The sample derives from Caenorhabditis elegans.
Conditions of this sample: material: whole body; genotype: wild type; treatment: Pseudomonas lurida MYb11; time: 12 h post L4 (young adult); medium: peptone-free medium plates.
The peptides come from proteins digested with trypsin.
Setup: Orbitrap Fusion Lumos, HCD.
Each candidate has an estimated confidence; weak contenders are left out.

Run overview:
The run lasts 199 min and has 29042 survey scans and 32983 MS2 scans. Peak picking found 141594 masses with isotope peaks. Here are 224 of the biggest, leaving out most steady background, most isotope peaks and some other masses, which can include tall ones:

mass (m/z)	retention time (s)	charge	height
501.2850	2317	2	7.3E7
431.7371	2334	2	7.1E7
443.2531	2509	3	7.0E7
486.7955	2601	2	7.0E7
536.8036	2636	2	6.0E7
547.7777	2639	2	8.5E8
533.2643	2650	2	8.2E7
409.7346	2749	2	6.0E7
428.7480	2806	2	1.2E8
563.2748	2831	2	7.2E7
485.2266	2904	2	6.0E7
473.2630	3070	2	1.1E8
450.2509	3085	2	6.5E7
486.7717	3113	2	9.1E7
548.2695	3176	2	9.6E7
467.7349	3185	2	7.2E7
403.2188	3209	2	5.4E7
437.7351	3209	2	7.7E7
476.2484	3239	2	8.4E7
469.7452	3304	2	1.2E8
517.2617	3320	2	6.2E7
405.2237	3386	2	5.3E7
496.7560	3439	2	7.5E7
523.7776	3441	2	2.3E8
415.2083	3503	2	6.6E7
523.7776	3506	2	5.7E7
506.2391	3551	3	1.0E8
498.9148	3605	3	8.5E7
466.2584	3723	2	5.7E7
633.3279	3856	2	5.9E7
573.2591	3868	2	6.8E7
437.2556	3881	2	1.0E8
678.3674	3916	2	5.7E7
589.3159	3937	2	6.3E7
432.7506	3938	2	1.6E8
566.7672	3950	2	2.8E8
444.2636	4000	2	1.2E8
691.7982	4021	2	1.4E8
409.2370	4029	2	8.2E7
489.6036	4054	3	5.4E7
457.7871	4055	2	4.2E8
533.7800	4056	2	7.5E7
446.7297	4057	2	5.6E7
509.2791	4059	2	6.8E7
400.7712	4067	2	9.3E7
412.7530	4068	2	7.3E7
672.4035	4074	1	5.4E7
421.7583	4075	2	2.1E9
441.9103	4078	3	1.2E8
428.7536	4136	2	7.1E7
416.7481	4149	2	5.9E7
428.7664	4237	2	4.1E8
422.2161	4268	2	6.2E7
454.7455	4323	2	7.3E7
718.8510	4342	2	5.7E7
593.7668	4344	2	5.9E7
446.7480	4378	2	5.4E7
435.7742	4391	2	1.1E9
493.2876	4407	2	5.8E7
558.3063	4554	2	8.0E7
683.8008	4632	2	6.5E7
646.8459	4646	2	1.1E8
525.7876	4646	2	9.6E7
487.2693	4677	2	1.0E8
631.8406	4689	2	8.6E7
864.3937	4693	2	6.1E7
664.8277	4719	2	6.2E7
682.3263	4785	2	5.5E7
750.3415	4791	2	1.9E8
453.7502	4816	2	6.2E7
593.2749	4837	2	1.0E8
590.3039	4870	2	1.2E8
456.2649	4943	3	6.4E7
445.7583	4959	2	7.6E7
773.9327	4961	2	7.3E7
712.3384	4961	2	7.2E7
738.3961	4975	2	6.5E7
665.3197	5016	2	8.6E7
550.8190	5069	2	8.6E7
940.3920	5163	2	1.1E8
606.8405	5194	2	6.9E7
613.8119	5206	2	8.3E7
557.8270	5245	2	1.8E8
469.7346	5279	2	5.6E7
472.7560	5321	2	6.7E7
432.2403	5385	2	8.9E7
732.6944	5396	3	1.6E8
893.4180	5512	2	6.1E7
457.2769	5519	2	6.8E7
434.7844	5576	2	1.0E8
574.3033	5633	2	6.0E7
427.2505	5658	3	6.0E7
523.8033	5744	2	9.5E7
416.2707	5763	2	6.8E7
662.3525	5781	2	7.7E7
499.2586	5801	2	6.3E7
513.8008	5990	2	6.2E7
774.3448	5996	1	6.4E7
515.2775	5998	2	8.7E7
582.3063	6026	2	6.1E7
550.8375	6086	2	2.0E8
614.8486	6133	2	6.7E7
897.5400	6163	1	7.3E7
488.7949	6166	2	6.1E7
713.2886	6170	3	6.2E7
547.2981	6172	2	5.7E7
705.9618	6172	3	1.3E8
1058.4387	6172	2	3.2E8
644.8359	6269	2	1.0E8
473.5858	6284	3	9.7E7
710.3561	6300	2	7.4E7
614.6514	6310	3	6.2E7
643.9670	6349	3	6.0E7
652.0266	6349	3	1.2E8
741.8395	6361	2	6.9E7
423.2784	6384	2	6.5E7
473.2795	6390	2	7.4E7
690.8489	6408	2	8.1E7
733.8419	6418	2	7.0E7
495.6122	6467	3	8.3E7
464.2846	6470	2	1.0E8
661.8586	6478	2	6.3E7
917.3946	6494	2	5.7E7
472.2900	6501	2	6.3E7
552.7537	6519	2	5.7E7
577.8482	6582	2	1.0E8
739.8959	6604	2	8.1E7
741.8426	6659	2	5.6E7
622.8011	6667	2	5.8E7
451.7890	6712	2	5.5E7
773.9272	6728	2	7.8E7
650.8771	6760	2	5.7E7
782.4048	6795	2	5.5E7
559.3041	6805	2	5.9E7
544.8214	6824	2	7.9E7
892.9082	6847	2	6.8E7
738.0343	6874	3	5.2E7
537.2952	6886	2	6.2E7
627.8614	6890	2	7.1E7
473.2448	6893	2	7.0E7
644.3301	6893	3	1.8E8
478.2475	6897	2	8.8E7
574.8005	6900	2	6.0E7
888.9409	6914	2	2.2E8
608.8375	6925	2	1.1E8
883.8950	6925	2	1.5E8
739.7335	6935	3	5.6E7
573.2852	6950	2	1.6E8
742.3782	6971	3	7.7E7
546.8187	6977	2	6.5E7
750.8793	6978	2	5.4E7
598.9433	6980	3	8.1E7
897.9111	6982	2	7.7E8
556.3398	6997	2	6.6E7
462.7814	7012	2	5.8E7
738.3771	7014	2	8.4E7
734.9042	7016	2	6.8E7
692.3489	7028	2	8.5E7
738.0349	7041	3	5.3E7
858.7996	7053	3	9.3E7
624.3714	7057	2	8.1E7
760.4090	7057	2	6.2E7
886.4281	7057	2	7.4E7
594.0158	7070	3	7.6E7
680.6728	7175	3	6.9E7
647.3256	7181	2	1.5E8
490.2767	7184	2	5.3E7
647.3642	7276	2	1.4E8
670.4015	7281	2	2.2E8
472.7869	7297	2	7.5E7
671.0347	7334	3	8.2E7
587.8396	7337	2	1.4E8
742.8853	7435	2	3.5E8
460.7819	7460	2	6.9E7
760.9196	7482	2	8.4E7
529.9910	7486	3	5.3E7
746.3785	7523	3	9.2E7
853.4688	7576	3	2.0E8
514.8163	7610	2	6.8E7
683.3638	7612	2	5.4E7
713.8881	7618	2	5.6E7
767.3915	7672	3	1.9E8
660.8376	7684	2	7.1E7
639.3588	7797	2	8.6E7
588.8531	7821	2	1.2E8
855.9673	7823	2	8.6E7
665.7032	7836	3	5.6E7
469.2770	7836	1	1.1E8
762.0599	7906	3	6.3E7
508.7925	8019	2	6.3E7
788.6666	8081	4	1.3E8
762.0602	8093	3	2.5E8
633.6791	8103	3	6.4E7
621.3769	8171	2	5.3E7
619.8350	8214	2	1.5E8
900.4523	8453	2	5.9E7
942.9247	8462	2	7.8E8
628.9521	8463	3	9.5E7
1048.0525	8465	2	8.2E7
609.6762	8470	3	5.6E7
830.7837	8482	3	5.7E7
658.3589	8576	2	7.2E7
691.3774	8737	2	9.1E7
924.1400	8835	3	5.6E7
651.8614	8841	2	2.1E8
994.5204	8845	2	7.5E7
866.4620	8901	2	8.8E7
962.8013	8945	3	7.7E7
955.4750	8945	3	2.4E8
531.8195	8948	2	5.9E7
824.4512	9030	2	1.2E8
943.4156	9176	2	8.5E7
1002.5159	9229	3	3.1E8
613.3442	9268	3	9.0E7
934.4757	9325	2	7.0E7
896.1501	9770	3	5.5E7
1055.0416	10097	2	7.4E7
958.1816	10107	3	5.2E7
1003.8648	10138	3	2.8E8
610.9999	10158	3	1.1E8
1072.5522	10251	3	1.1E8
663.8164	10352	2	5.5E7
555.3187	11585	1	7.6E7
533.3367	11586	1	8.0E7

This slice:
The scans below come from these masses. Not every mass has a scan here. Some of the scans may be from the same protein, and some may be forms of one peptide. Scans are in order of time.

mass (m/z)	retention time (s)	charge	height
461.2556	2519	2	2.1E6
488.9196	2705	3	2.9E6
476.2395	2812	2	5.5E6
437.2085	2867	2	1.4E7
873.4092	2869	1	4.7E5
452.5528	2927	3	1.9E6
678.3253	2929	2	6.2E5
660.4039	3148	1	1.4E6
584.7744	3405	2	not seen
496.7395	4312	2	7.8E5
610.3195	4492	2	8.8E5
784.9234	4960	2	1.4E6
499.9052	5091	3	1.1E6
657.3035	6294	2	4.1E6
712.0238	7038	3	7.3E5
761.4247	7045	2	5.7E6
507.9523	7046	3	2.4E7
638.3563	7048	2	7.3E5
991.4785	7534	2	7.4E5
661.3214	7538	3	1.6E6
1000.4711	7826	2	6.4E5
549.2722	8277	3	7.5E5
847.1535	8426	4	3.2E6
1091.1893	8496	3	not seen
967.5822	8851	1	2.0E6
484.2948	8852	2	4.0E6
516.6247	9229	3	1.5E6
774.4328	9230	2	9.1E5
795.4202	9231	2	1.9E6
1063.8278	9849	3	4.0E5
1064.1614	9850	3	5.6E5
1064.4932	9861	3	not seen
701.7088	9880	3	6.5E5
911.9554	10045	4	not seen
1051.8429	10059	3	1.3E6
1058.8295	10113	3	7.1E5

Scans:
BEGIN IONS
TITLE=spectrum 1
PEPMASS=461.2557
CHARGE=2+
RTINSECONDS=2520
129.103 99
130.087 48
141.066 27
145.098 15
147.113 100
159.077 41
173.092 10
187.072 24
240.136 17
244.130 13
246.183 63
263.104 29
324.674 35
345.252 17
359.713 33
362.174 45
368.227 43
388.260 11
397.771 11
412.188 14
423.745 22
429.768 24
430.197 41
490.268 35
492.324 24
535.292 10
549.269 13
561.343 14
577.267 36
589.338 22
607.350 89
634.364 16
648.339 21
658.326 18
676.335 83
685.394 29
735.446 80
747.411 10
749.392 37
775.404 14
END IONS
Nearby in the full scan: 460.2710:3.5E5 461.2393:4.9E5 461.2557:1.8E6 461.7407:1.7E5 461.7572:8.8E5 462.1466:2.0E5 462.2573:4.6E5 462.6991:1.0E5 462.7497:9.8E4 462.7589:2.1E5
Assigned peaks: 147.113: y1+, 246.183: y2+, 345.252: y3+, 492.324: y4+, 607.350: y5+, 735.446: y6+, 368.227: y6++, 187.072: b2+, 430.197: b4+, 577.267: b5+, 676.335: b6+, 775.404: b7+, 129.103: y1-H2O+, 130.087: y1-NH3+, 589.338: y5-H2O+, 359.713: y6-NH3++, 423.745: y7-H2O++, 412.188: b4-H2O+, 658.326: b6-H2O+, 159.077: a2+, 549.269: a5+, 648.339: a6+, 747.411: a7+, 244.130: internal-KD, 263.104: internal-DF, 362.174: internal-DFV, 490.268: internal-KDFV
Leading candidate: GEKDFVVK
Confidence in the match: 0.99
Source protein: Translocon-associated protein subunit alpha (trap-1, Q95XT5)

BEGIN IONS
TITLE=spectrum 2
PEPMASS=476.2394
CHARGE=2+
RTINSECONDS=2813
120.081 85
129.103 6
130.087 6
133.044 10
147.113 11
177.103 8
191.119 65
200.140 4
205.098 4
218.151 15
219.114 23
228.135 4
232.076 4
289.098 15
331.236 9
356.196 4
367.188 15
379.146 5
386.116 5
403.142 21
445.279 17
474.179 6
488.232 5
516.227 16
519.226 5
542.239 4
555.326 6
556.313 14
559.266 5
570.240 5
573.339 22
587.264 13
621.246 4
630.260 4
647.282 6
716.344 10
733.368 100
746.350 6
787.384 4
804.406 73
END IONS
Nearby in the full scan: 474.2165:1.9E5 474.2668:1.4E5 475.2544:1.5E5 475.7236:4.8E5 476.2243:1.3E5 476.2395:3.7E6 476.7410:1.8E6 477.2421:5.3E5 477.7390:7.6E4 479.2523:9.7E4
Assigned peaks: 147.113: y1+, 218.151: y2+, 331.236: y3+, 445.279: y4+, 573.339: y5+, 733.368: y6+, 367.188: y6++, 804.406: y7+, 219.114: b2+, 379.146: b3+, 621.246: b5+, 129.103: y1-H2O+, 130.087: y1-NH3+, 200.140: y2-H2O+, 556.313: y5-NH3+, 716.344: y6-NH3+, 787.384: y7-NH3+, 191.119: a2+, 228.135: internal-NL, 232.076: internal-AC(+57.02), 289.098: internal-C(+57.02)Q, 356.196: internal-QNL, 403.142: internal-C(+57.02)QN, 474.179: internal-AC(+57.02)QN, 516.227: internal-C(+57.02)QNL, 120.081: imm. F, 133.044: imm. C(cam)
Leading candidate: FAC(+57.02)QNLAK
Confidence in the match: 0.99
Source protein: C-type LECtin (clec-63, O45444)

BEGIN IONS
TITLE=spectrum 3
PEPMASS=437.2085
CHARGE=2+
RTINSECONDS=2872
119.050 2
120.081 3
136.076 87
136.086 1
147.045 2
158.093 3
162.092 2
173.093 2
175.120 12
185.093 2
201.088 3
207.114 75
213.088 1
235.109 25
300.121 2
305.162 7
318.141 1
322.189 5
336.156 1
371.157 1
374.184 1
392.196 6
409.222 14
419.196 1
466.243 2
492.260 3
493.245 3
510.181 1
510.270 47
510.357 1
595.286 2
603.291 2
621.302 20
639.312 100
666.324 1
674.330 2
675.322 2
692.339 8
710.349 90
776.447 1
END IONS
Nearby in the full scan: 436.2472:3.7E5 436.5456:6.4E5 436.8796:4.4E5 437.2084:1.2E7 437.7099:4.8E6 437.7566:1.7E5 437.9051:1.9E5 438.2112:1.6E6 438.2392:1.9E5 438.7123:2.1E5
Assigned peaks: 175.120: y1+, 322.189: y2+, 409.222: y3+, 510.270: y4+, 639.312: y5+, 710.349: y6+, 235.109: b2+, 158.093: y1-NH3+, 305.162: y2-NH3+, 392.196: y3-NH3+, 492.260: y4-H2O+, 493.245: y4-NH3+, 621.302: y5-H2O+, 692.339: y6-H2O+, 207.114: a2+, 336.156: a3+, 173.093: internal-AE-CO, 201.088: internal-AE, 120.081: imm. F, 136.076: imm. Y
Leading candidate: YAETSFR
Confidence in the match: 0.99
Source protein: Translocon-associated protein subunit alpha (trap-1, Q95XT5)

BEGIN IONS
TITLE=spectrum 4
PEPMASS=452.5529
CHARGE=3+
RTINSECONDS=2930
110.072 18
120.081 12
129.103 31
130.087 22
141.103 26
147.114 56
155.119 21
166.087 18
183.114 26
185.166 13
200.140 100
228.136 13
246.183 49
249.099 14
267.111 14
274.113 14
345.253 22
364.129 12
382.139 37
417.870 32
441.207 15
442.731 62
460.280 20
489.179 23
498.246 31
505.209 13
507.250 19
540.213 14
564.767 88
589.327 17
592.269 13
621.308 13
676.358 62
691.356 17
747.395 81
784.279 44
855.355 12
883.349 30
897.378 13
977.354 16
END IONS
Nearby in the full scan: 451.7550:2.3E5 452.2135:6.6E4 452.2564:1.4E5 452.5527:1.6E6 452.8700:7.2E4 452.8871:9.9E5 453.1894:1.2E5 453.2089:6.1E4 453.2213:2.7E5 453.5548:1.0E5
Assigned peaks: 147.114: y1+, 246.183: y2+, 345.253: y3+, 460.280: y4+, 589.327: y5+, 676.358: y6+, 747.395: y7+, 442.731: y8++, 507.250: y9++, 564.767: y10++, 621.308: y11++, 228.136: b2+, 129.103: y1-H2O+, 130.087: y1-NH3+, 498.246: y9-H2O++, 200.140: a2+, 249.099: internal-EH-H2O, 267.111: internal-EH, 364.129: internal-DEH-H2O, 382.139: internal-DEH, 110.072: imm. H
Leading candidate: NIDEHASEDVVK
Confidence in the match: 0.99
Source protein: Ras-related protein Rab-10 (rab-10, Q94148)

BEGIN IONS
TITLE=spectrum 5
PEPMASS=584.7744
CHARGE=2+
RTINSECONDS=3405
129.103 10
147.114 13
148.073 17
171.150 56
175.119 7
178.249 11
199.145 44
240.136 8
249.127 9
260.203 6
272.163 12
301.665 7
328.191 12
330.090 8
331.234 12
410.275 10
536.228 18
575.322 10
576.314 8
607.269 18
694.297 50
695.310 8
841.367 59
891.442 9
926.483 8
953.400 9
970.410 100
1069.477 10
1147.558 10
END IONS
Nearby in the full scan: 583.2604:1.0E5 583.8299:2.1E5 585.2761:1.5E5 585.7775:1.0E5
Assigned peaks: 175.119: y1+, 536.228: y4+, 607.269: y5+, 694.297: y6+, 841.367: y7+, 970.410: y8+, 1069.477: y9+, 199.145: b2+, 328.191: b3+, 171.150: a2+
Leading candidate: VVEFSANSC(+57.02)R
Confidence in the match: 0.99
Source protein: J domain-containing protein (dnj-25, A0A486WXP9)

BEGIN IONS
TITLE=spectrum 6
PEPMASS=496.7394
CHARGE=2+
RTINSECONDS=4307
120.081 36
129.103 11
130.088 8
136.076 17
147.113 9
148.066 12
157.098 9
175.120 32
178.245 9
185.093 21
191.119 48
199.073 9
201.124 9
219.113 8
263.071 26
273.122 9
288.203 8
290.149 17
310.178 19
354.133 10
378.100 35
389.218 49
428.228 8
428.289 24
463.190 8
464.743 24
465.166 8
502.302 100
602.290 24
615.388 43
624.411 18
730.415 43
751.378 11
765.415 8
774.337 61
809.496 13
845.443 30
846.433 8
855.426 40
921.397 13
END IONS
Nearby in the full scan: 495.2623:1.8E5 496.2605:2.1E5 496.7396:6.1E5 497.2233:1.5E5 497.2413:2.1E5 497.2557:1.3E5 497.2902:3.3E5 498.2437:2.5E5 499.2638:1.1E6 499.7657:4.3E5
Assigned peaks: 175.120: y1+, 290.149: y2+, 389.218: y3+, 502.302: y4+, 615.388: y5+, 730.415: y6+, 845.443: y7+, 263.071: b2+, 378.100: b3+, 273.122: y2-NH3+, 199.073: b2-CH4SO+, 464.743: precursor-CH4SO++
Leading candidate: M(+15.99)DDILVDR
Confidence in the match: 0.99
Source protein: NADH dehydrogenase [ubiquinone] 1 alpha subcomplex subunit 10, mitochondrial (nuo-4, Q21233)

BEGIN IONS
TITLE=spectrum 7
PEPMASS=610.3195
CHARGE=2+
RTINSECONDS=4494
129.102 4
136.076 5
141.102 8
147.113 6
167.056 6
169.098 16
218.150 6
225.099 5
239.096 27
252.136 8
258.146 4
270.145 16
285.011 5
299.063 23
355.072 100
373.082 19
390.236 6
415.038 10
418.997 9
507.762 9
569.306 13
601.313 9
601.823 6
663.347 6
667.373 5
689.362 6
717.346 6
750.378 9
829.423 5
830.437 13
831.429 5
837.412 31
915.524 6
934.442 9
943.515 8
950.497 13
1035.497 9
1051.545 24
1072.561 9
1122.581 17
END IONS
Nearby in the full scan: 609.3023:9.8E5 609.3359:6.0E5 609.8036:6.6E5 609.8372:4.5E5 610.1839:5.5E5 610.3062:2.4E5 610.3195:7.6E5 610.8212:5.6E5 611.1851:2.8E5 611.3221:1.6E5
Assigned peaks: 147.113: y1+, 218.150: y2+, 390.236: y4+, 663.347: y6+, 750.378: y7+, 837.412: y8+, 950.497: y9+, 1051.545: y10+, 1122.581: y11+, 169.098: b2+, 270.145: b3+, 129.102: y1-H2O+, 252.136: b3-H2O+, 141.102: a2+, 601.313: precursor-H2O++
Leading candidate: PATISSSWTAAK
Confidence in the match: 0.99
Source protein: C-type LECtin (clec-63, O45444)

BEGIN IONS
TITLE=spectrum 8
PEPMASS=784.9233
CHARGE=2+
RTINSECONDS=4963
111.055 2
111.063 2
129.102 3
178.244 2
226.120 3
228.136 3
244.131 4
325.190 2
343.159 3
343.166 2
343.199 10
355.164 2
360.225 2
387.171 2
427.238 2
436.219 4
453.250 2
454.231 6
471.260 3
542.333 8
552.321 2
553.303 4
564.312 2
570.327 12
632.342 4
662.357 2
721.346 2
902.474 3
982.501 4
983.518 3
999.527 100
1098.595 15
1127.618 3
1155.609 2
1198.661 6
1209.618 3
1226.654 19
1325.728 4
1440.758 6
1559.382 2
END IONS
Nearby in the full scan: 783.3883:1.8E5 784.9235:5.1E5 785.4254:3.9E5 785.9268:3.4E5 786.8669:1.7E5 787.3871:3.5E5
Assigned peaks: -
Leading candidate: no reliable match

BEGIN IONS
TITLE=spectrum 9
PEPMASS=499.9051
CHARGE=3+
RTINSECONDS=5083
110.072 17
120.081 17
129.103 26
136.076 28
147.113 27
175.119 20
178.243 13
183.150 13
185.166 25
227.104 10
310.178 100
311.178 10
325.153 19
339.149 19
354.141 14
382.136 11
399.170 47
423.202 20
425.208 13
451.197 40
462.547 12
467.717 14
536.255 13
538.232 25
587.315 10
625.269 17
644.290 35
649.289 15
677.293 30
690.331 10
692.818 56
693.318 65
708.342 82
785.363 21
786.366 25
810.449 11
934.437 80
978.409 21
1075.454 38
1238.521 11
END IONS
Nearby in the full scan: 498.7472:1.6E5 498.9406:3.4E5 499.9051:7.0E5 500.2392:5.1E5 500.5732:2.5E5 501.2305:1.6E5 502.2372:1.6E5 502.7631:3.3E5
Assigned peaks: 147.113: y1+, 310.178: y2+, 425.208: y3+, 708.342: y5+, 934.437: y7+, 467.717: y7++, 536.255: y8++, 644.290: y10++, 692.818: y11++, 129.103: y1-H2O+, 690.331: y5-H2O+, 183.150: a2+, 227.104: internal-PE, 354.141: internal-SEH, 399.170: internal-PWD, 451.197: internal-PSEH, 625.269: internal-PEPWD, 677.293: internal-PSEHPE, 110.072: imm. H, 136.076: imm. Y, 693.318: y11++ 13C
Leading candidate: LPSEHPEPWDYK
Confidence in the match: 0.99
Source protein: NADH dehydrogenase [ubiquinone] 1 alpha subcomplex subunit 10, mitochondrial (nuo-4, Q21233)

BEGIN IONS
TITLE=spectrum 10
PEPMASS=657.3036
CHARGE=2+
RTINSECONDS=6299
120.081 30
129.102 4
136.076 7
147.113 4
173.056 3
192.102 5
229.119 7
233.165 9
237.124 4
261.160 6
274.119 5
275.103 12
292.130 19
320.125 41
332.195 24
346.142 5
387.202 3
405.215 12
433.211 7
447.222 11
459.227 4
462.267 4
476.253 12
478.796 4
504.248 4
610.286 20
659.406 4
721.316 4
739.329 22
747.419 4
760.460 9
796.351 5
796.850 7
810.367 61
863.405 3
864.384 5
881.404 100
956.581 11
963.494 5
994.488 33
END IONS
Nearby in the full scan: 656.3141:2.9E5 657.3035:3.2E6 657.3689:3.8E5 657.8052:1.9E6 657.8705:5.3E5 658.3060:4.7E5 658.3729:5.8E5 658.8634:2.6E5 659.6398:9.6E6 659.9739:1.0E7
Assigned peaks: 147.113: y1+, 332.195: y3+, 447.222: y4+, 610.286: y5+, 739.329: y6+, 810.367: y7+, 881.404: y8+, 994.488: y9+, 173.056: b2+, 320.125: b3+, 433.211: b4+, 504.248: b5+, 129.102: y1-H2O+, 721.316: y6-H2O+, 864.384: y8-NH3+, 292.130: a3+, 405.215: a4+, 476.253: a5+, 233.165: internal-FL-CO, 261.160: internal-FL, 120.081: imm. F, 136.076: imm. Y
Leading candidate: N(+0.98)GFLAAEYDGQK
Confidence in the match: 0.99
Source protein: C-type LECtin (clec-63, O45444)

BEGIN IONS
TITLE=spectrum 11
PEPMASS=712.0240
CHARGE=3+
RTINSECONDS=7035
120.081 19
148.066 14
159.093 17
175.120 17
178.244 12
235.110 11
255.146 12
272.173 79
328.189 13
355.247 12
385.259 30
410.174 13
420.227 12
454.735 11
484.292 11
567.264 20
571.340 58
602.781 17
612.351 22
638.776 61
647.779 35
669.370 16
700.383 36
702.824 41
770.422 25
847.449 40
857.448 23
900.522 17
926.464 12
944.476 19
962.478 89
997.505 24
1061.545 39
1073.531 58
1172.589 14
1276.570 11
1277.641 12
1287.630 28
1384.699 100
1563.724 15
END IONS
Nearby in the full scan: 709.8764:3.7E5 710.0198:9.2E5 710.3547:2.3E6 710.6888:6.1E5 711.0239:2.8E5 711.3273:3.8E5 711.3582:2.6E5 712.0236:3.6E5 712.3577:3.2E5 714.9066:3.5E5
Assigned peaks: 175.120: y1+, 272.173: y2+, 385.259: y3+, 571.340: y4+, 700.383: y5+, 847.449: y6+, 962.478: y7+, 1061.545: y8+, 1277.641: y10+, 355.247: b3+, 484.292: b4+, 612.351: b5+, 669.370: b6+, 770.422: b7+, 857.448: b8+, 944.476: b9+, 1073.531: b10+, 1172.589: b11+, 1287.630: b12+, 1563.724: b14+, 255.146: y2-NH3+, 120.081: b2-NH3++, 420.227: b8-H2O++, 926.464: b9-H2O+, 328.189: internal-VVE, 159.093: imm. W
Leading candidate: RVVEQGTSSEVDFEWIPR
Confidence in the match: 0.99
Source protein: Translocon-associated protein subunit alpha (trap-1, Q95XT5)

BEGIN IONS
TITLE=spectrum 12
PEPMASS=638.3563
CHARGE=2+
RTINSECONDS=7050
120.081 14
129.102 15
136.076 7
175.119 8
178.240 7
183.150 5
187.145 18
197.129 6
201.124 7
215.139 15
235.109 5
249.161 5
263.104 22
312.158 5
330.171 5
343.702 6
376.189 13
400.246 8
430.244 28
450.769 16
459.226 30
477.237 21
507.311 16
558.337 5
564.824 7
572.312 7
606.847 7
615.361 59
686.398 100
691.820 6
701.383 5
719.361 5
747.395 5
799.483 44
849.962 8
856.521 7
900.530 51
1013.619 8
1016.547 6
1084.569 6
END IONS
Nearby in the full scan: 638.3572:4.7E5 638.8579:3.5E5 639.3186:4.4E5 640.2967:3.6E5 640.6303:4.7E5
Assigned peaks: 175.119: y1+, 430.244: y4+, 558.337: y5+, 615.361: y6+, 686.398: y7+, 343.702: y7++, 799.483: y8+, 400.246: y8++, 900.530: y9+, 450.769: y9++, 1013.619: y10+, 507.311: y10++, 564.824: y11++, 263.104: b2+, 376.189: b3+, 477.237: b4+, 459.226: b4-H2O+, 572.312: b5-H2O+, 1084.569: b11-NH3+, 235.109: a2+, 187.145: internal-IT-CO, 197.129: internal-IT-H2O, 215.139: internal-IT, 120.081: imm. F
Leading candidate: FDITIAGKPTGR
Confidence in the match: 0.99
Source protein: Peptidyl-prolyl cis-trans isomerase 7 (cyn-7, P52015)

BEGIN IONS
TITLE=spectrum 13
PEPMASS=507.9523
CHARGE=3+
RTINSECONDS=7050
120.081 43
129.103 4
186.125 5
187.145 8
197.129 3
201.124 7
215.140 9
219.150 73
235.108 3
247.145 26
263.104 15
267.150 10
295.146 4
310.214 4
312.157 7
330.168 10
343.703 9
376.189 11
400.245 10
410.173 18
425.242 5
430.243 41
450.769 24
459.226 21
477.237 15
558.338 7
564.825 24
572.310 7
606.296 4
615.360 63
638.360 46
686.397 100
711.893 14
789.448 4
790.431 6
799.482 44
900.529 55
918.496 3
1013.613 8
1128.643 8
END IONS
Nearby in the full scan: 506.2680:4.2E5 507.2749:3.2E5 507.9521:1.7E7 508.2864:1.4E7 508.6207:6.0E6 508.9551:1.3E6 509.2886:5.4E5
Relative to scan 12, the neutral mass is about 246.14 Da heavier. The two peak together, so the shorter may have broken off the longer in the ion source. The peaks in common include that scan's y7+, y7++, y8+, y8++, y9+, y9++, y10+ and y11++.
Assigned peaks: 430.243: y4+, 558.338: y5+, 615.360: y6+, 686.397: y7+, 343.703: y7++, 799.482: y8+, 400.245: y8++, 900.529: y9+, 450.769: y9++, 1013.613: y10+, 1128.643: y11+, 564.825: y11++, 638.360: y12++, 711.893: y13++, 247.145: b2+, 219.150: a2+, 186.125: internal-GK, 187.145: internal-IT-CO, 197.129: internal-IT-H2O, 215.140: internal-IT, 235.108: internal-FD-CO, 263.104: internal-FD, 267.150: internal-FF-CO, 295.146: internal-FF, 312.157: internal-DIT-H2O, 330.168: internal-DIT, 376.189: internal-FDI, 410.173: internal-FFD, 477.237: internal-FDIT, 120.081: imm. F
Leading candidate: VFFDITIAGKPTGR
Confidence in the match: 0.99
Source protein: Peptidyl-prolyl cis-trans isomerase 7 (cyn-7, P52015)

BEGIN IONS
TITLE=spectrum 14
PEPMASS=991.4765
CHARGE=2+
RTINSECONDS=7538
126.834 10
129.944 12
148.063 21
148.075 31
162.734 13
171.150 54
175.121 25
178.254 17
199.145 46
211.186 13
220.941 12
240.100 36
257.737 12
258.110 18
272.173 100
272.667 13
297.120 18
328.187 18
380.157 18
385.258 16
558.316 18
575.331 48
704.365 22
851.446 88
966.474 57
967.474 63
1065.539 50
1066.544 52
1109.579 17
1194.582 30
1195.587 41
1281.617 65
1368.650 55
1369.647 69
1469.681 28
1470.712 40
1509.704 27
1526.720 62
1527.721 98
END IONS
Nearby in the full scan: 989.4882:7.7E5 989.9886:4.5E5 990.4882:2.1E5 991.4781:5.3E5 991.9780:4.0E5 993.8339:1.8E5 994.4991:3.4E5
Relative to scan 11, the neutral mass is about 152.11 Da lighter. Shared peaks include scan 11's y1+, y2+ and y3+.
Assigned peaks: 175.121: y1+, 272.173: y2+, 385.258: y3+, 575.331: y4+, 851.446: y6+, 966.474: y7+, 1065.539: y8+, 1194.582: y9+, 1281.617: y10+, 1368.650: y11+, 1469.681: y12+, 1526.720: y13+, 199.145: b2+, 328.187: b3+, 1509.704: y13-NH3+, 171.150: a2+, 240.100: internal-EQ-H2O, 258.110: internal-EQ, 967.474: y7+ 13C, 1066.544: y8+ 13C, 1195.587: y9+ 13C, 1369.647: y11+ 13C, 1527.721: y13+ 13C
Leading candidate: VVEQGTSSEVDFEW(+3.99)IPR
Confidence in the match: 0.90
Source protein: Translocon-associated protein subunit alpha (trap-1, Q95XT5)

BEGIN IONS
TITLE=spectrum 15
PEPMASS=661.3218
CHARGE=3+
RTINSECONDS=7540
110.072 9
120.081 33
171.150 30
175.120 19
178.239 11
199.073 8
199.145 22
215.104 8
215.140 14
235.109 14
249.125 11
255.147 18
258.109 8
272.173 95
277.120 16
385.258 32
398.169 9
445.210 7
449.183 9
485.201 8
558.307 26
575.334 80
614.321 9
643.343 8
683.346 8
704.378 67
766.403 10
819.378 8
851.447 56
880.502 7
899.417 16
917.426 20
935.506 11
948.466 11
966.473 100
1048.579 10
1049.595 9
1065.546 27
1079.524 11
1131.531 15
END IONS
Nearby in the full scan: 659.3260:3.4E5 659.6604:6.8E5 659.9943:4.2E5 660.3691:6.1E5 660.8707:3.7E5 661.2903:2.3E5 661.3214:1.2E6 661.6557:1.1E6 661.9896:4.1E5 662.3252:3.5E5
The same neutral mass as scan 14, at another charge and at about the same time. Recurring here: scan 14's b2+, y1+, y2+, y3+, y4+, y6+, y7+ and y8+.
Assigned peaks: 175.120: y1+, 272.173: y2+, 385.258: y3+, 575.334: y4+, 704.378: y5+, 851.447: y6+, 966.473: y7+, 1065.546: y8+, 199.145: b2+, 614.321: b6+, 917.426: b9+, 1131.531: b11+, 255.147: y2-NH3+, 558.307: y4-NH3+, 948.466: y7-H2O+, 819.378: y14-NH3++, 683.346: b7-H2O+, 899.417: b9-H2O+, 171.150: a2+, 215.104: internal-VD, 249.125: internal-FE-CO, 258.109: internal-EQ, 277.120: internal-FE, 120.081: imm. F
Leading candidate: VVEQGTSSEVDFEW(+3.99)IPR
Confidence in the match: 0.90
Source protein: Translocon-associated protein subunit alpha (trap-1, Q95XT5)

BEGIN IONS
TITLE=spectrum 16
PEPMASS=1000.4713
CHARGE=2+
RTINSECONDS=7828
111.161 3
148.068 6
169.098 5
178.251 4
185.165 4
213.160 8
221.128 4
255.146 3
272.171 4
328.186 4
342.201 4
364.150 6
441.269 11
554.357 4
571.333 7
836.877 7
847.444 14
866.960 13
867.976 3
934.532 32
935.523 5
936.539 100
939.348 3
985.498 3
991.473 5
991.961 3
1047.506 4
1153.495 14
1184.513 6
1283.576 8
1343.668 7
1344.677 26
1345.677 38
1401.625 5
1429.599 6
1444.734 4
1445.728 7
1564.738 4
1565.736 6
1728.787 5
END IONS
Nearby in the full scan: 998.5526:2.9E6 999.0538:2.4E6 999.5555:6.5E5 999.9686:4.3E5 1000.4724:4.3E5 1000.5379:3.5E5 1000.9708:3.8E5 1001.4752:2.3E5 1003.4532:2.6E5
Assigned peaks: 272.171: y2+, 571.333: y4+, 847.444: y6+, 836.877: y14++, 328.186: b3+, 1153.495: b11+, 1429.599: b13+, 255.146: y2-NH3+, 991.473: precursor-H2O++, 991.961: precursor-NH3++
Leading candidate: VVEQGTSSEVDFEWIPR and a sodium ion in place of a proton (+21.982 Da), position not fixed by the fragments
Confidence in the match: 0.40
Source protein: Translocon-associated protein subunit alpha (trap-1, Q95XT5), if the peptide is right

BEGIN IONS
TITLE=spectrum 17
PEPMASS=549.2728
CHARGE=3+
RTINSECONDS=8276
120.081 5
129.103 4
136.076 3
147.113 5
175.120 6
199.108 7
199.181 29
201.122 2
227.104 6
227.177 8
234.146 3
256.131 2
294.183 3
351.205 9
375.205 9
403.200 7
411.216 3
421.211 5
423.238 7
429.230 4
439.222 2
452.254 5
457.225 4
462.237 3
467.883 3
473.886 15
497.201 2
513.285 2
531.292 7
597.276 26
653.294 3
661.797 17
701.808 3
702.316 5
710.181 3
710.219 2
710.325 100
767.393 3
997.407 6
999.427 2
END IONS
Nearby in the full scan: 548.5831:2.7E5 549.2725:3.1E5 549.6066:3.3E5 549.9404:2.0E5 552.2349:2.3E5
Assigned peaks: 175.120: y1+, 423.238: y3+, 597.276: y10++, 661.797: y11++, 710.325: y12++, 473.886: y12+++, 227.177: b2+, 701.808: y12-NH3++, 199.181: a2+, 199.108: internal-PE-CO, 227.104: internal-PE, 120.081: imm. F
Leading candidate: IIPEFMIQGGDFTR with a sodium ion in place of a proton (+21.982 Da) (unlocalised)
Confidence in the match: 0.40
Source protein: Peptidyl-prolyl cis-trans isomerase 7 (cyn-7, P52015) (or a close relative), if the peptide is right

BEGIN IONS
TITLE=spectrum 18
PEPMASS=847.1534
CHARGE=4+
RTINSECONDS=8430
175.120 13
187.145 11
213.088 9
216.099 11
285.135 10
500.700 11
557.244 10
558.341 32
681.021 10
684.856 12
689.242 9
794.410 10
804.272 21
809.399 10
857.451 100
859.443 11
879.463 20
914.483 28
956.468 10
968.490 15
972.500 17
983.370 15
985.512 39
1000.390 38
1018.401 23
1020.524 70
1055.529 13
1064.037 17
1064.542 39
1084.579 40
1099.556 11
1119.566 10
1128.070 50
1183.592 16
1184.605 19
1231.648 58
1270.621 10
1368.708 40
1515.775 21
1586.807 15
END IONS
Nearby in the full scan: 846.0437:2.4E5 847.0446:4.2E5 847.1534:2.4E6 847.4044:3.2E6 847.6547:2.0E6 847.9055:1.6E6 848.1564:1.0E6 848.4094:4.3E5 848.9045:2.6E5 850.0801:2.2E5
Assigned peaks: 175.120: y1+, 558.341: y5+, 857.451: y8+, 985.512: y9+, 1084.579: y10+, 1231.648: y11+, 1368.708: y12+, 684.856: y12++, 1515.775: y13+, 1586.807: y14+, 914.483: y17++, 1020.524: y19++, 1064.037: y20++, 1099.556: y21++, 1128.070: y22++, 1184.605: y23++, 689.242: b6+, 804.272: b7+, 1018.401: b9+, 968.490: y9-NH3+, 1055.529: y20-NH3++, 1119.566: y22-NH3++, 1000.390: b9-H2O+, 213.088: internal-PD, 216.099: internal-SQ, 285.135: internal-FH, 1064.542: y20++ 13C
Leading candidate: NSQEDDDLTIGASPDAGLAFHFVQPSDANVVR
Confidence in the match: 0.99
Source protein: Translocon-associated protein subunit alpha (trap-1, Q95XT5)

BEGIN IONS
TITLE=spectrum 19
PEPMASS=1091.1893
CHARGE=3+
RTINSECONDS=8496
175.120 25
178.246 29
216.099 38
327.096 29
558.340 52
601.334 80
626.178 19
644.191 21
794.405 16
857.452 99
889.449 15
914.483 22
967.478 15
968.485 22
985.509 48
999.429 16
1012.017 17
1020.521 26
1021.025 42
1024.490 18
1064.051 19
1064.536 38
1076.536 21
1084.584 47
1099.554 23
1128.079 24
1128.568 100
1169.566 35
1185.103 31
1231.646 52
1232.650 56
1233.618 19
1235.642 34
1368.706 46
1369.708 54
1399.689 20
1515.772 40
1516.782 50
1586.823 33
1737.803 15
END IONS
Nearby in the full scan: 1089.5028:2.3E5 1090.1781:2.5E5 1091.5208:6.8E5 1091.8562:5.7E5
Against scan 18, the neutral mass is about 114.04 Da lighter. Shared peaks include that scan's y12+, y13+, y14+, y17++, y19++, y20++, y21++ and y22++.
Assigned peaks: 175.120: y1+, 558.340: y5+, 857.452: y8+, 985.509: y9+, 1084.584: y10+, 1231.646: y11+, 1368.706: y12+, 1515.772: y13+, 1586.823: y14+, 914.483: y17++, 1020.521: y19++, 1064.051: y20++, 1099.554: y21++, 1128.079: y22++, 216.099: b2+, 968.485: y9-NH3+, 1012.017: y19-NH3++, 999.429: b9-H2O+, 1021.025: y19++ 13C, 1232.650: y11+ 13C, 1369.708: y12+ 13C, 1516.782: y13+ 13C
Leading candidate: SQEDDDLTIGASPDAGLAFHFVQPSDANVVR
Confidence in the match: 0.99
Source protein: Translocon-associated protein subunit alpha (trap-1, Q95XT5)

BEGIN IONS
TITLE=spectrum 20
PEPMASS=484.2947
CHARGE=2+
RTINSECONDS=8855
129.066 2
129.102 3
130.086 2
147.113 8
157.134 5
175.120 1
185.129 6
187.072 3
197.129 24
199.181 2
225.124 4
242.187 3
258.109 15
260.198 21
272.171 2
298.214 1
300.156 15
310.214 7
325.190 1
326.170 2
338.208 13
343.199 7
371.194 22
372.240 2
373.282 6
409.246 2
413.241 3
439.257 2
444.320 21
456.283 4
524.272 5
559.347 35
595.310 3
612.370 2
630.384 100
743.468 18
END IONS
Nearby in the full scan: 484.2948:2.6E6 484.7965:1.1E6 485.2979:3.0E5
Assigned peaks: 147.113: y1+, 260.198: y2+, 373.282: y3+, 444.320: y4+, 559.347: y5+, 630.384: y6+, 743.468: y7+, 372.240: y7++, 225.124: b2+, 338.208: b3+, 409.246: b4+, 524.272: b5+, 595.310: b6+, 129.102: y1-H2O+, 130.086: y1-NH3+, 242.187: y2-H2O+, 612.370: y6-H2O+, 197.129: a2+, 310.214: a3+, 157.134: internal-IA-CO, 185.129: internal-IA, 187.072: internal-AD, 258.109: internal-ADA, 298.214: internal-IIA, 300.156: internal-IAD, 371.194: internal-IADA, 413.241: internal-IIAD
Leading candidate: (-17.03)-QIIADALLK
Confidence in the match: 0.99
Source protein: V-type proton ATPase 16 kDa proteolipid subunit c 1 (vha-1, Q21898)

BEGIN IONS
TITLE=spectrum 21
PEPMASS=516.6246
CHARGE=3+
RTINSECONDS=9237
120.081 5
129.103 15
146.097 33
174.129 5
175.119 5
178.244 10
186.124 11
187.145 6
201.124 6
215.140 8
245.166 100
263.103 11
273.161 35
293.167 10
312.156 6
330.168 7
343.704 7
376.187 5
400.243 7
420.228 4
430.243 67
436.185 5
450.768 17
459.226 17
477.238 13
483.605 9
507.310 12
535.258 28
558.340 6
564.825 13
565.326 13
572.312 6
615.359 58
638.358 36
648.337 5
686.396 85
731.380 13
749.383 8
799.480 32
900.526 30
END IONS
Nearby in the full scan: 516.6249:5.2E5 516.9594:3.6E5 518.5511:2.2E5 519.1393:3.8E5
Relative to scan 13, the neutral mass is about 26.02 Da heavier. Shared peaks include that scan's y7+, y7++, y8+, y8++, y9+, y9++, y11++ and y12++. Moved by the same mass: scan 13's b2+ to 273.161.
Assigned peaks: 175.119: y1+, 430.243: y4+, 558.340: y5+, 615.359: y6+, 686.396: y7+, 343.704: y7++, 799.480: y8+, 400.243: y8++, 900.526: y9+, 450.768: y9++, 507.310: y10++, 564.825: y11++, 638.358: y12++, 273.161: b2+, 420.228: b3+, 535.258: b4+, 648.337: b5+, 749.383: b6+, 731.380: b6-H2O+, 245.166: a2+, 186.124: internal-GK, 187.145: internal-IT-CO, 215.140: internal-IT, 263.103: internal-FD, 312.156: internal-DIT-H2O, 330.168: internal-DIT, 376.187: internal-FDI, 477.238: internal-FDIT, 120.081: imm. F, 565.326: y11++ 13C
Leading candidate: (+26.02)-VFFDITIAGKPTGR
Confidence in the match: 0.85
Source protein: Peptidyl-prolyl cis-trans isomerase 7 (cyn-7, P52015)

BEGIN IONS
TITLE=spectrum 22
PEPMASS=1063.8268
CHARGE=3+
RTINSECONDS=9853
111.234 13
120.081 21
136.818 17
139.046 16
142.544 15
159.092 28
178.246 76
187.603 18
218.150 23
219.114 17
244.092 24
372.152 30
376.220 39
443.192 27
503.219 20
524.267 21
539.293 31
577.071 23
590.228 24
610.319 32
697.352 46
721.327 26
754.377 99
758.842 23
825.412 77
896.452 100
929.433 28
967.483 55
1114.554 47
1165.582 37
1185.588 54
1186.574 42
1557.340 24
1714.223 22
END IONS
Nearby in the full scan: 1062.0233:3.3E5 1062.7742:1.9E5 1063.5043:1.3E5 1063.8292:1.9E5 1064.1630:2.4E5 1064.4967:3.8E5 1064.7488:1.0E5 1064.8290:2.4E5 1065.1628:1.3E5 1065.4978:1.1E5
Assigned peaks: 218.150: y2+, 376.220: y4+, 539.293: y5+, 610.319: y6+, 697.352: y7+, 754.377: y8+, 825.412: y9+, 896.452: y10+, 967.483: y11+, 1114.554: y12+, 1185.588: y13+, 244.092: b2+, 372.152: b3+, 443.192: b4+, 590.228: b5+, 219.114: internal-AF, 120.081: imm. F
Leading candidate: NEQAM(+15.99)YGPFFGSLGVTSAMAFAAAGSAYGTAK
Confidence in the match: 0.75
Runners-up: NEQAMYGPFFGSLGVTSAM(+15.99)AFAAAGSAYGTAK, probability 0.15
These differ only in where the modification sits.
Source protein: V-type proton ATPase 16 kDa proteolipid subunit c 1 (vha-1, Q21898)

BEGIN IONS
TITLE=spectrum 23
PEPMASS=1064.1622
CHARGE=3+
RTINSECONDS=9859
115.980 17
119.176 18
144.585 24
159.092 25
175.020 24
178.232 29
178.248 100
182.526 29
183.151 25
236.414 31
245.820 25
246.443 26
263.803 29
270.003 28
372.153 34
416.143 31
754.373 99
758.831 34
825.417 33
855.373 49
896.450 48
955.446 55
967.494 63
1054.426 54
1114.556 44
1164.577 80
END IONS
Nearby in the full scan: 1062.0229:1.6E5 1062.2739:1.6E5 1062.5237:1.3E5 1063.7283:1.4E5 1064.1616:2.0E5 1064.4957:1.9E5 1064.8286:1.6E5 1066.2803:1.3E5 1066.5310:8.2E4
Assigned peaks: 754.373: y8+, 825.417: y9+, 896.450: y10+, 967.494: y11+, 1114.556: y12+, 372.153: b3+, 1054.426: b9+
Leading candidate: NEQAM(+15.99)YGPFFGSLGVTSAMAFAAAGSAYGTAK as its M+1 isotope
Confidence in the match: 0.30
Runners-up: NEQAMYGPFFGSLGVTSAM(+15.99)AFAAAGSAYGTAK as its M+1 isotope, probability 0.25
These differ only in where the modification sits.
Source protein: V-type proton ATPase 16 kDa proteolipid subunit c 1 (vha-1, Q21898), if the peptide is right

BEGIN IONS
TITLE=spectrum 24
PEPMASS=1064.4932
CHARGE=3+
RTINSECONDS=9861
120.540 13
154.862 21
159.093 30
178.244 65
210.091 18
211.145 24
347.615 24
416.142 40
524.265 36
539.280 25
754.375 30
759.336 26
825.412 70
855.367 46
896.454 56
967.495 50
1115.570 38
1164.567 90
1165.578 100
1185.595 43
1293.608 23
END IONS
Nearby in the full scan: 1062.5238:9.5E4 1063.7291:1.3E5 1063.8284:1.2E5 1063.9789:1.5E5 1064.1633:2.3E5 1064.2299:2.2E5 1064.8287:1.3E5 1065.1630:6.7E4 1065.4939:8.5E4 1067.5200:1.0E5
Assigned peaks: 539.280: y5+, 754.375: y8+, 825.412: y9+, 896.454: y10+, 967.495: y11+, 1185.595: y13+
Leading candidate: NEQAM(+15.99)YGPFFGSLGVTSAMAFAAAGSAYGTAK as its M+2 isotope
Confidence in the match: 0.30
Runners-up: NEQAMYGPFFGSLGVTSAM(+15.99)AFAAAGSAYGTAK as its M+2 isotope, probability 0.25
These differ only in where the modification sits.
Source protein: V-type proton ATPase 16 kDa proteolipid subunit c 1 (vha-1, Q21898), if the peptide is right

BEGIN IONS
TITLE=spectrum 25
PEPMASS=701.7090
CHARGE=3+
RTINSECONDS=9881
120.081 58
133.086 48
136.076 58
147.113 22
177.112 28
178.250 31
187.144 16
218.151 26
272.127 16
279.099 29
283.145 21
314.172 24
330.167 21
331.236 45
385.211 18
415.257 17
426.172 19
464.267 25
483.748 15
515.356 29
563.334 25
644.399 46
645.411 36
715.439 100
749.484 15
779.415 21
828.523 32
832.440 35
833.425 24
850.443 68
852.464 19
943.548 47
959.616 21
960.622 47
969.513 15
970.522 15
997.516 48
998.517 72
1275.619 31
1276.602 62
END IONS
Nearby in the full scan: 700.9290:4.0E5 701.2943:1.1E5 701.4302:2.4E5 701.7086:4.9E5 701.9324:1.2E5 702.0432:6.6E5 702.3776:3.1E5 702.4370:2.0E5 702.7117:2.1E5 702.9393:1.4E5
Assigned peaks: 147.113: y1+, 218.151: y2+, 331.236: y3+, 515.356: y5+, 644.399: y6+, 715.439: y7+, 828.523: y8+, 943.548: y9+, 464.267: b4+, 563.334: b5+, 779.415: b7+, 850.443: b8+, 997.516: b9+, 1275.619: b11+, 832.440: b8-H2O+, 833.425: b8-NH3+, 272.127: internal-AEA, 279.099: internal-YD, 314.172: internal-LAE, 385.211: internal-LAEA, 120.081: imm. F, 136.076: imm. Y
Leading candidate: LNVHVDTAFYDLAEAILAK
Confidence in the match: 0.99
Source protein: Ras-related protein Rab-10 (rab-10, Q94148)

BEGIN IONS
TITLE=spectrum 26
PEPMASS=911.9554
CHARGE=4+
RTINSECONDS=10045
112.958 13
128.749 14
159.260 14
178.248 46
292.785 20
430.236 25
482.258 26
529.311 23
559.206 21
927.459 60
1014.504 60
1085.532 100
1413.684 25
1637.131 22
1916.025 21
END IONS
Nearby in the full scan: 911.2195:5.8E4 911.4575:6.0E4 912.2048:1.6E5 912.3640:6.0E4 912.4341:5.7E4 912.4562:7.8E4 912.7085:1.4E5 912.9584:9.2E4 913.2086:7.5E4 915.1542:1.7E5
Assigned peaks: 482.258: y4+, 927.459: y8+, 1014.504: y9+, 1085.532: y10+, 1413.684: y13+, 430.236: b5+
Leading candidate: SSGVVVSTVAFDQDGDEALLAGLTNIASPNYAFTSK
Confidence in the match: 0.60
Source protein: C-type LECtin (clec-63, O45444), if the peptide is right

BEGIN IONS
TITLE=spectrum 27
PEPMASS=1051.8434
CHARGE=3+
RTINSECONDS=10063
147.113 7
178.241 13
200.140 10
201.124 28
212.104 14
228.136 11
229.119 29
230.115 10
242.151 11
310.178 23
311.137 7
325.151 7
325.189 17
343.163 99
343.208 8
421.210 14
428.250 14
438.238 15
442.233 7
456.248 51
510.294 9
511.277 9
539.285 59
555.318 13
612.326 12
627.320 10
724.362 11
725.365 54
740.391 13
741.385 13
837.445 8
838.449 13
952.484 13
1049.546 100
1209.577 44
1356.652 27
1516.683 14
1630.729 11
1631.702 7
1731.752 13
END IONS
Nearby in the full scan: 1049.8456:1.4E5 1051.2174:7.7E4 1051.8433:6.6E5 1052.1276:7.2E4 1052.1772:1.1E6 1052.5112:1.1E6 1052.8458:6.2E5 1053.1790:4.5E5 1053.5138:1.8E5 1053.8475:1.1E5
Assigned peaks: 147.113: y1+, 310.178: y2+, 438.238: y3+, 539.285: y4+, 725.365: y5+, 838.449: y6+, 1049.546: y8+, 1209.577: y9+, 1356.652: y10+, 1516.683: y11+, 1630.729: y12+, 229.119: b2+, 343.163: b3+, 456.248: b4+, 555.318: b5+, 741.385: b7+, 421.210: y3-NH3+, 325.151: b3-H2O+, 724.362: b7-NH3+, 837.445: b8-NH3+, 201.124: a2+, 428.250: a4+, 200.140: internal-LN-CO, 212.104: internal-PN, 228.136: internal-LN, 230.115: internal-QT, 242.151: internal-LQ, 325.189: internal-PNL
Leading candidate: DLNLVGELQGAALQTNC(+57.02)FC(+57.02)PNLWTQYK
Confidence in the match: 0.99
Source protein: C-type LECtin (clec-63, O45444)

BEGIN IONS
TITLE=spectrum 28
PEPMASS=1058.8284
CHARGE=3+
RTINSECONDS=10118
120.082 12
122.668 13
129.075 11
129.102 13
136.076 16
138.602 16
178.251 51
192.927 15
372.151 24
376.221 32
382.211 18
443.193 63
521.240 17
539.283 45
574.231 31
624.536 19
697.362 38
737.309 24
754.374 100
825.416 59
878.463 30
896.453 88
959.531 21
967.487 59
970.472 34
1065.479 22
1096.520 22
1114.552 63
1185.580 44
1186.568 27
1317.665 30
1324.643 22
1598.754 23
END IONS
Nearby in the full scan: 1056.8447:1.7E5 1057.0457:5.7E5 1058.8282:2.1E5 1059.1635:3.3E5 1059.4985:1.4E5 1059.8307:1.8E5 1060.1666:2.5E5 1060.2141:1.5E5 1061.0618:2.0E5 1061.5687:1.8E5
Assigned peaks: 376.221: y4+, 539.283: y5+, 697.362: y7+, 754.374: y8+, 825.416: y9+, 896.453: y10+, 967.487: y11+, 1114.552: y12+, 1185.580: y13+, 372.151: b3+, 443.193: b4+, 574.231: b5+, 1598.754: b15+, 129.102: y1-H2O+, 120.082: imm. F, 136.076: imm. Y
Leading candidate: NEQAMYGPFFGSLGVTSAMAFAAAGSAYGTAK as its M+1 isotope
Confidence in the match: 0.90
Source protein: V-type proton ATPase 16 kDa proteolipid subunit c 1 (vha-1, Q21898)

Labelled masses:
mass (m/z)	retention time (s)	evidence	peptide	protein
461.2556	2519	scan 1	GEKDFVVK	trap-1
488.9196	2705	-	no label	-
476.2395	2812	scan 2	FAC(+57.02)QNLAK	clec-63
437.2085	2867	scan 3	YAETSFR	trap-1
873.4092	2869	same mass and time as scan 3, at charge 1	YAETSFR	trap-1
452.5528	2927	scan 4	NIDEHASEDVVK	rab-10
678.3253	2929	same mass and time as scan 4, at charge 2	NIDEHASEDVVK	rab-10
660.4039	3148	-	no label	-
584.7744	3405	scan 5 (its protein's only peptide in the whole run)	VVEFSANSC(+57.02)R	dnj-25 (rests on one peptide)
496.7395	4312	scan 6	M(+15.99)DDILVDR	nuo-4
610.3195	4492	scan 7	PATISSSWTAAK	clec-63
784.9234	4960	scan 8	no label	-
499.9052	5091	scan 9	LPSEHPEPWDYK	nuo-4
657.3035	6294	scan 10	N(+0.98)GFLAAEYDGQK	clec-63
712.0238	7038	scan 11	RVVEQGTSSEVDFEWIPR	trap-1
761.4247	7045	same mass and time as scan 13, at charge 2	VFFDITIAGKPTGR	cyn-7
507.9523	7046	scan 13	VFFDITIAGKPTGR	cyn-7
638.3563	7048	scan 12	FDITIAGKPTGR	cyn-7
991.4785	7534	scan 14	VVEQGTSSEVDFEW(+3.99)IPR	trap-1
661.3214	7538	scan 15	VVEQGTSSEVDFEW(+3.99)IPR	trap-1
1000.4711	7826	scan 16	VVEQGTSSEVDFEWIPR plus a sodium ion in place of a proton (+21.982 Da), site not determined (only a guess)	trap-1, if the peptide is right
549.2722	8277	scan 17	IIPEFMIQGGDFTR plus a sodium ion in place of a proton (+21.982 Da), site not determined (only a guess)	cyn-7 (or a close relative), if the peptide is right
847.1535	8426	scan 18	NSQEDDDLTIGASPDAGLAFHFVQPSDANVVR	trap-1
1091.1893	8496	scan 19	SQEDDDLTIGASPDAGLAFHFVQPSDANVVR	trap-1
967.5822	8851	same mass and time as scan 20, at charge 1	(-17.03)-QIIADALLK	vha-1
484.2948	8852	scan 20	(-17.03)-QIIADALLK	vha-1
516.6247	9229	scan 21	(+26.02)-VFFDITIAGKPTGR	cyn-7
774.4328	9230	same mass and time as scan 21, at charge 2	(+26.02)-VFFDITIAGKPTGR	cyn-7
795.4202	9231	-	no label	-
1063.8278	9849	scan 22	NEQAM(+15.99)YGPFFGSLGVTSAMAFAAAGSAYGTAK (site uncertain)	vha-1
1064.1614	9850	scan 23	NEQAM(+15.99)YGPFFGSLGVTSAMAFAAAGSAYGTAK as its M+1 isotope (only a guess)	vha-1, if the peptide is right
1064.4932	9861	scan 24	NEQAM(+15.99)YGPFFGSLGVTSAMAFAAAGSAYGTAK as its M+2 isotope (only a guess)	vha-1, if the peptide is right
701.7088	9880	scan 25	LNVHVDTAFYDLAEAILAK	rab-10
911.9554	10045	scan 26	SSGVVVSTVAFDQDGDEALLAGLTNIASPNYAFTSK (uncertain)	clec-63, if the peptide is right
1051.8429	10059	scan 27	DLNLVGELQGAALQTNC(+57.02)FC(+57.02)PNLWTQYK	clec-63
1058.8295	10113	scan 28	NEQAMYGPFFGSLGVTSAMAFAAAGSAYGTAK as its M+1 isotope	vha-1

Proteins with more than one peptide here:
- Scans 1, 3, 11, 14, 15, 18 and 19: 6 peptides of Translocon-associated protein subunit alpha (trap-1, Q95XT5). These scans cover residues 34-65, 83-97 and 214-231 of its 257 residues. Scan 16 may belong here too.
- Scans 2, 7, 10 and 27: 4 peptides of C-type LECtin (clec-63, O45444). These scans cover residues 235-261 and 278-309 of its 411 residues. Scan 26 may belong here too.
- Scans 4 and 25: 2 peptides of Ras-related protein Rab-10 (rab-10, Q94148). These scans cover residues 106-117 and 155-173 of its 201 residues.
- Scans 6 and 9: 2 peptides of NADH dehydrogenase [ubiquinone] 1 alpha subcomplex subunit 10, mitochondrial (nuo-4, Q21233). These scans cover residues 39-50 and 106-113 of its 436 residues.
- Scans 12, 13 and 21: 2 peptides of Peptidyl-prolyl cis-trans isomerase 7 (cyn-7, P52015). These scans cover residues 6-19 of its 171 residues. Scan 17 may belong here too.
- Scans 20, 22 and 28: 2 peptides of V-type proton ATPase 16 kDa proteolipid subunit c 1 (vha-1, Q21898). These scans cover residues 7-47 of its 169 residues. Scans 23 and 24 may belong here too.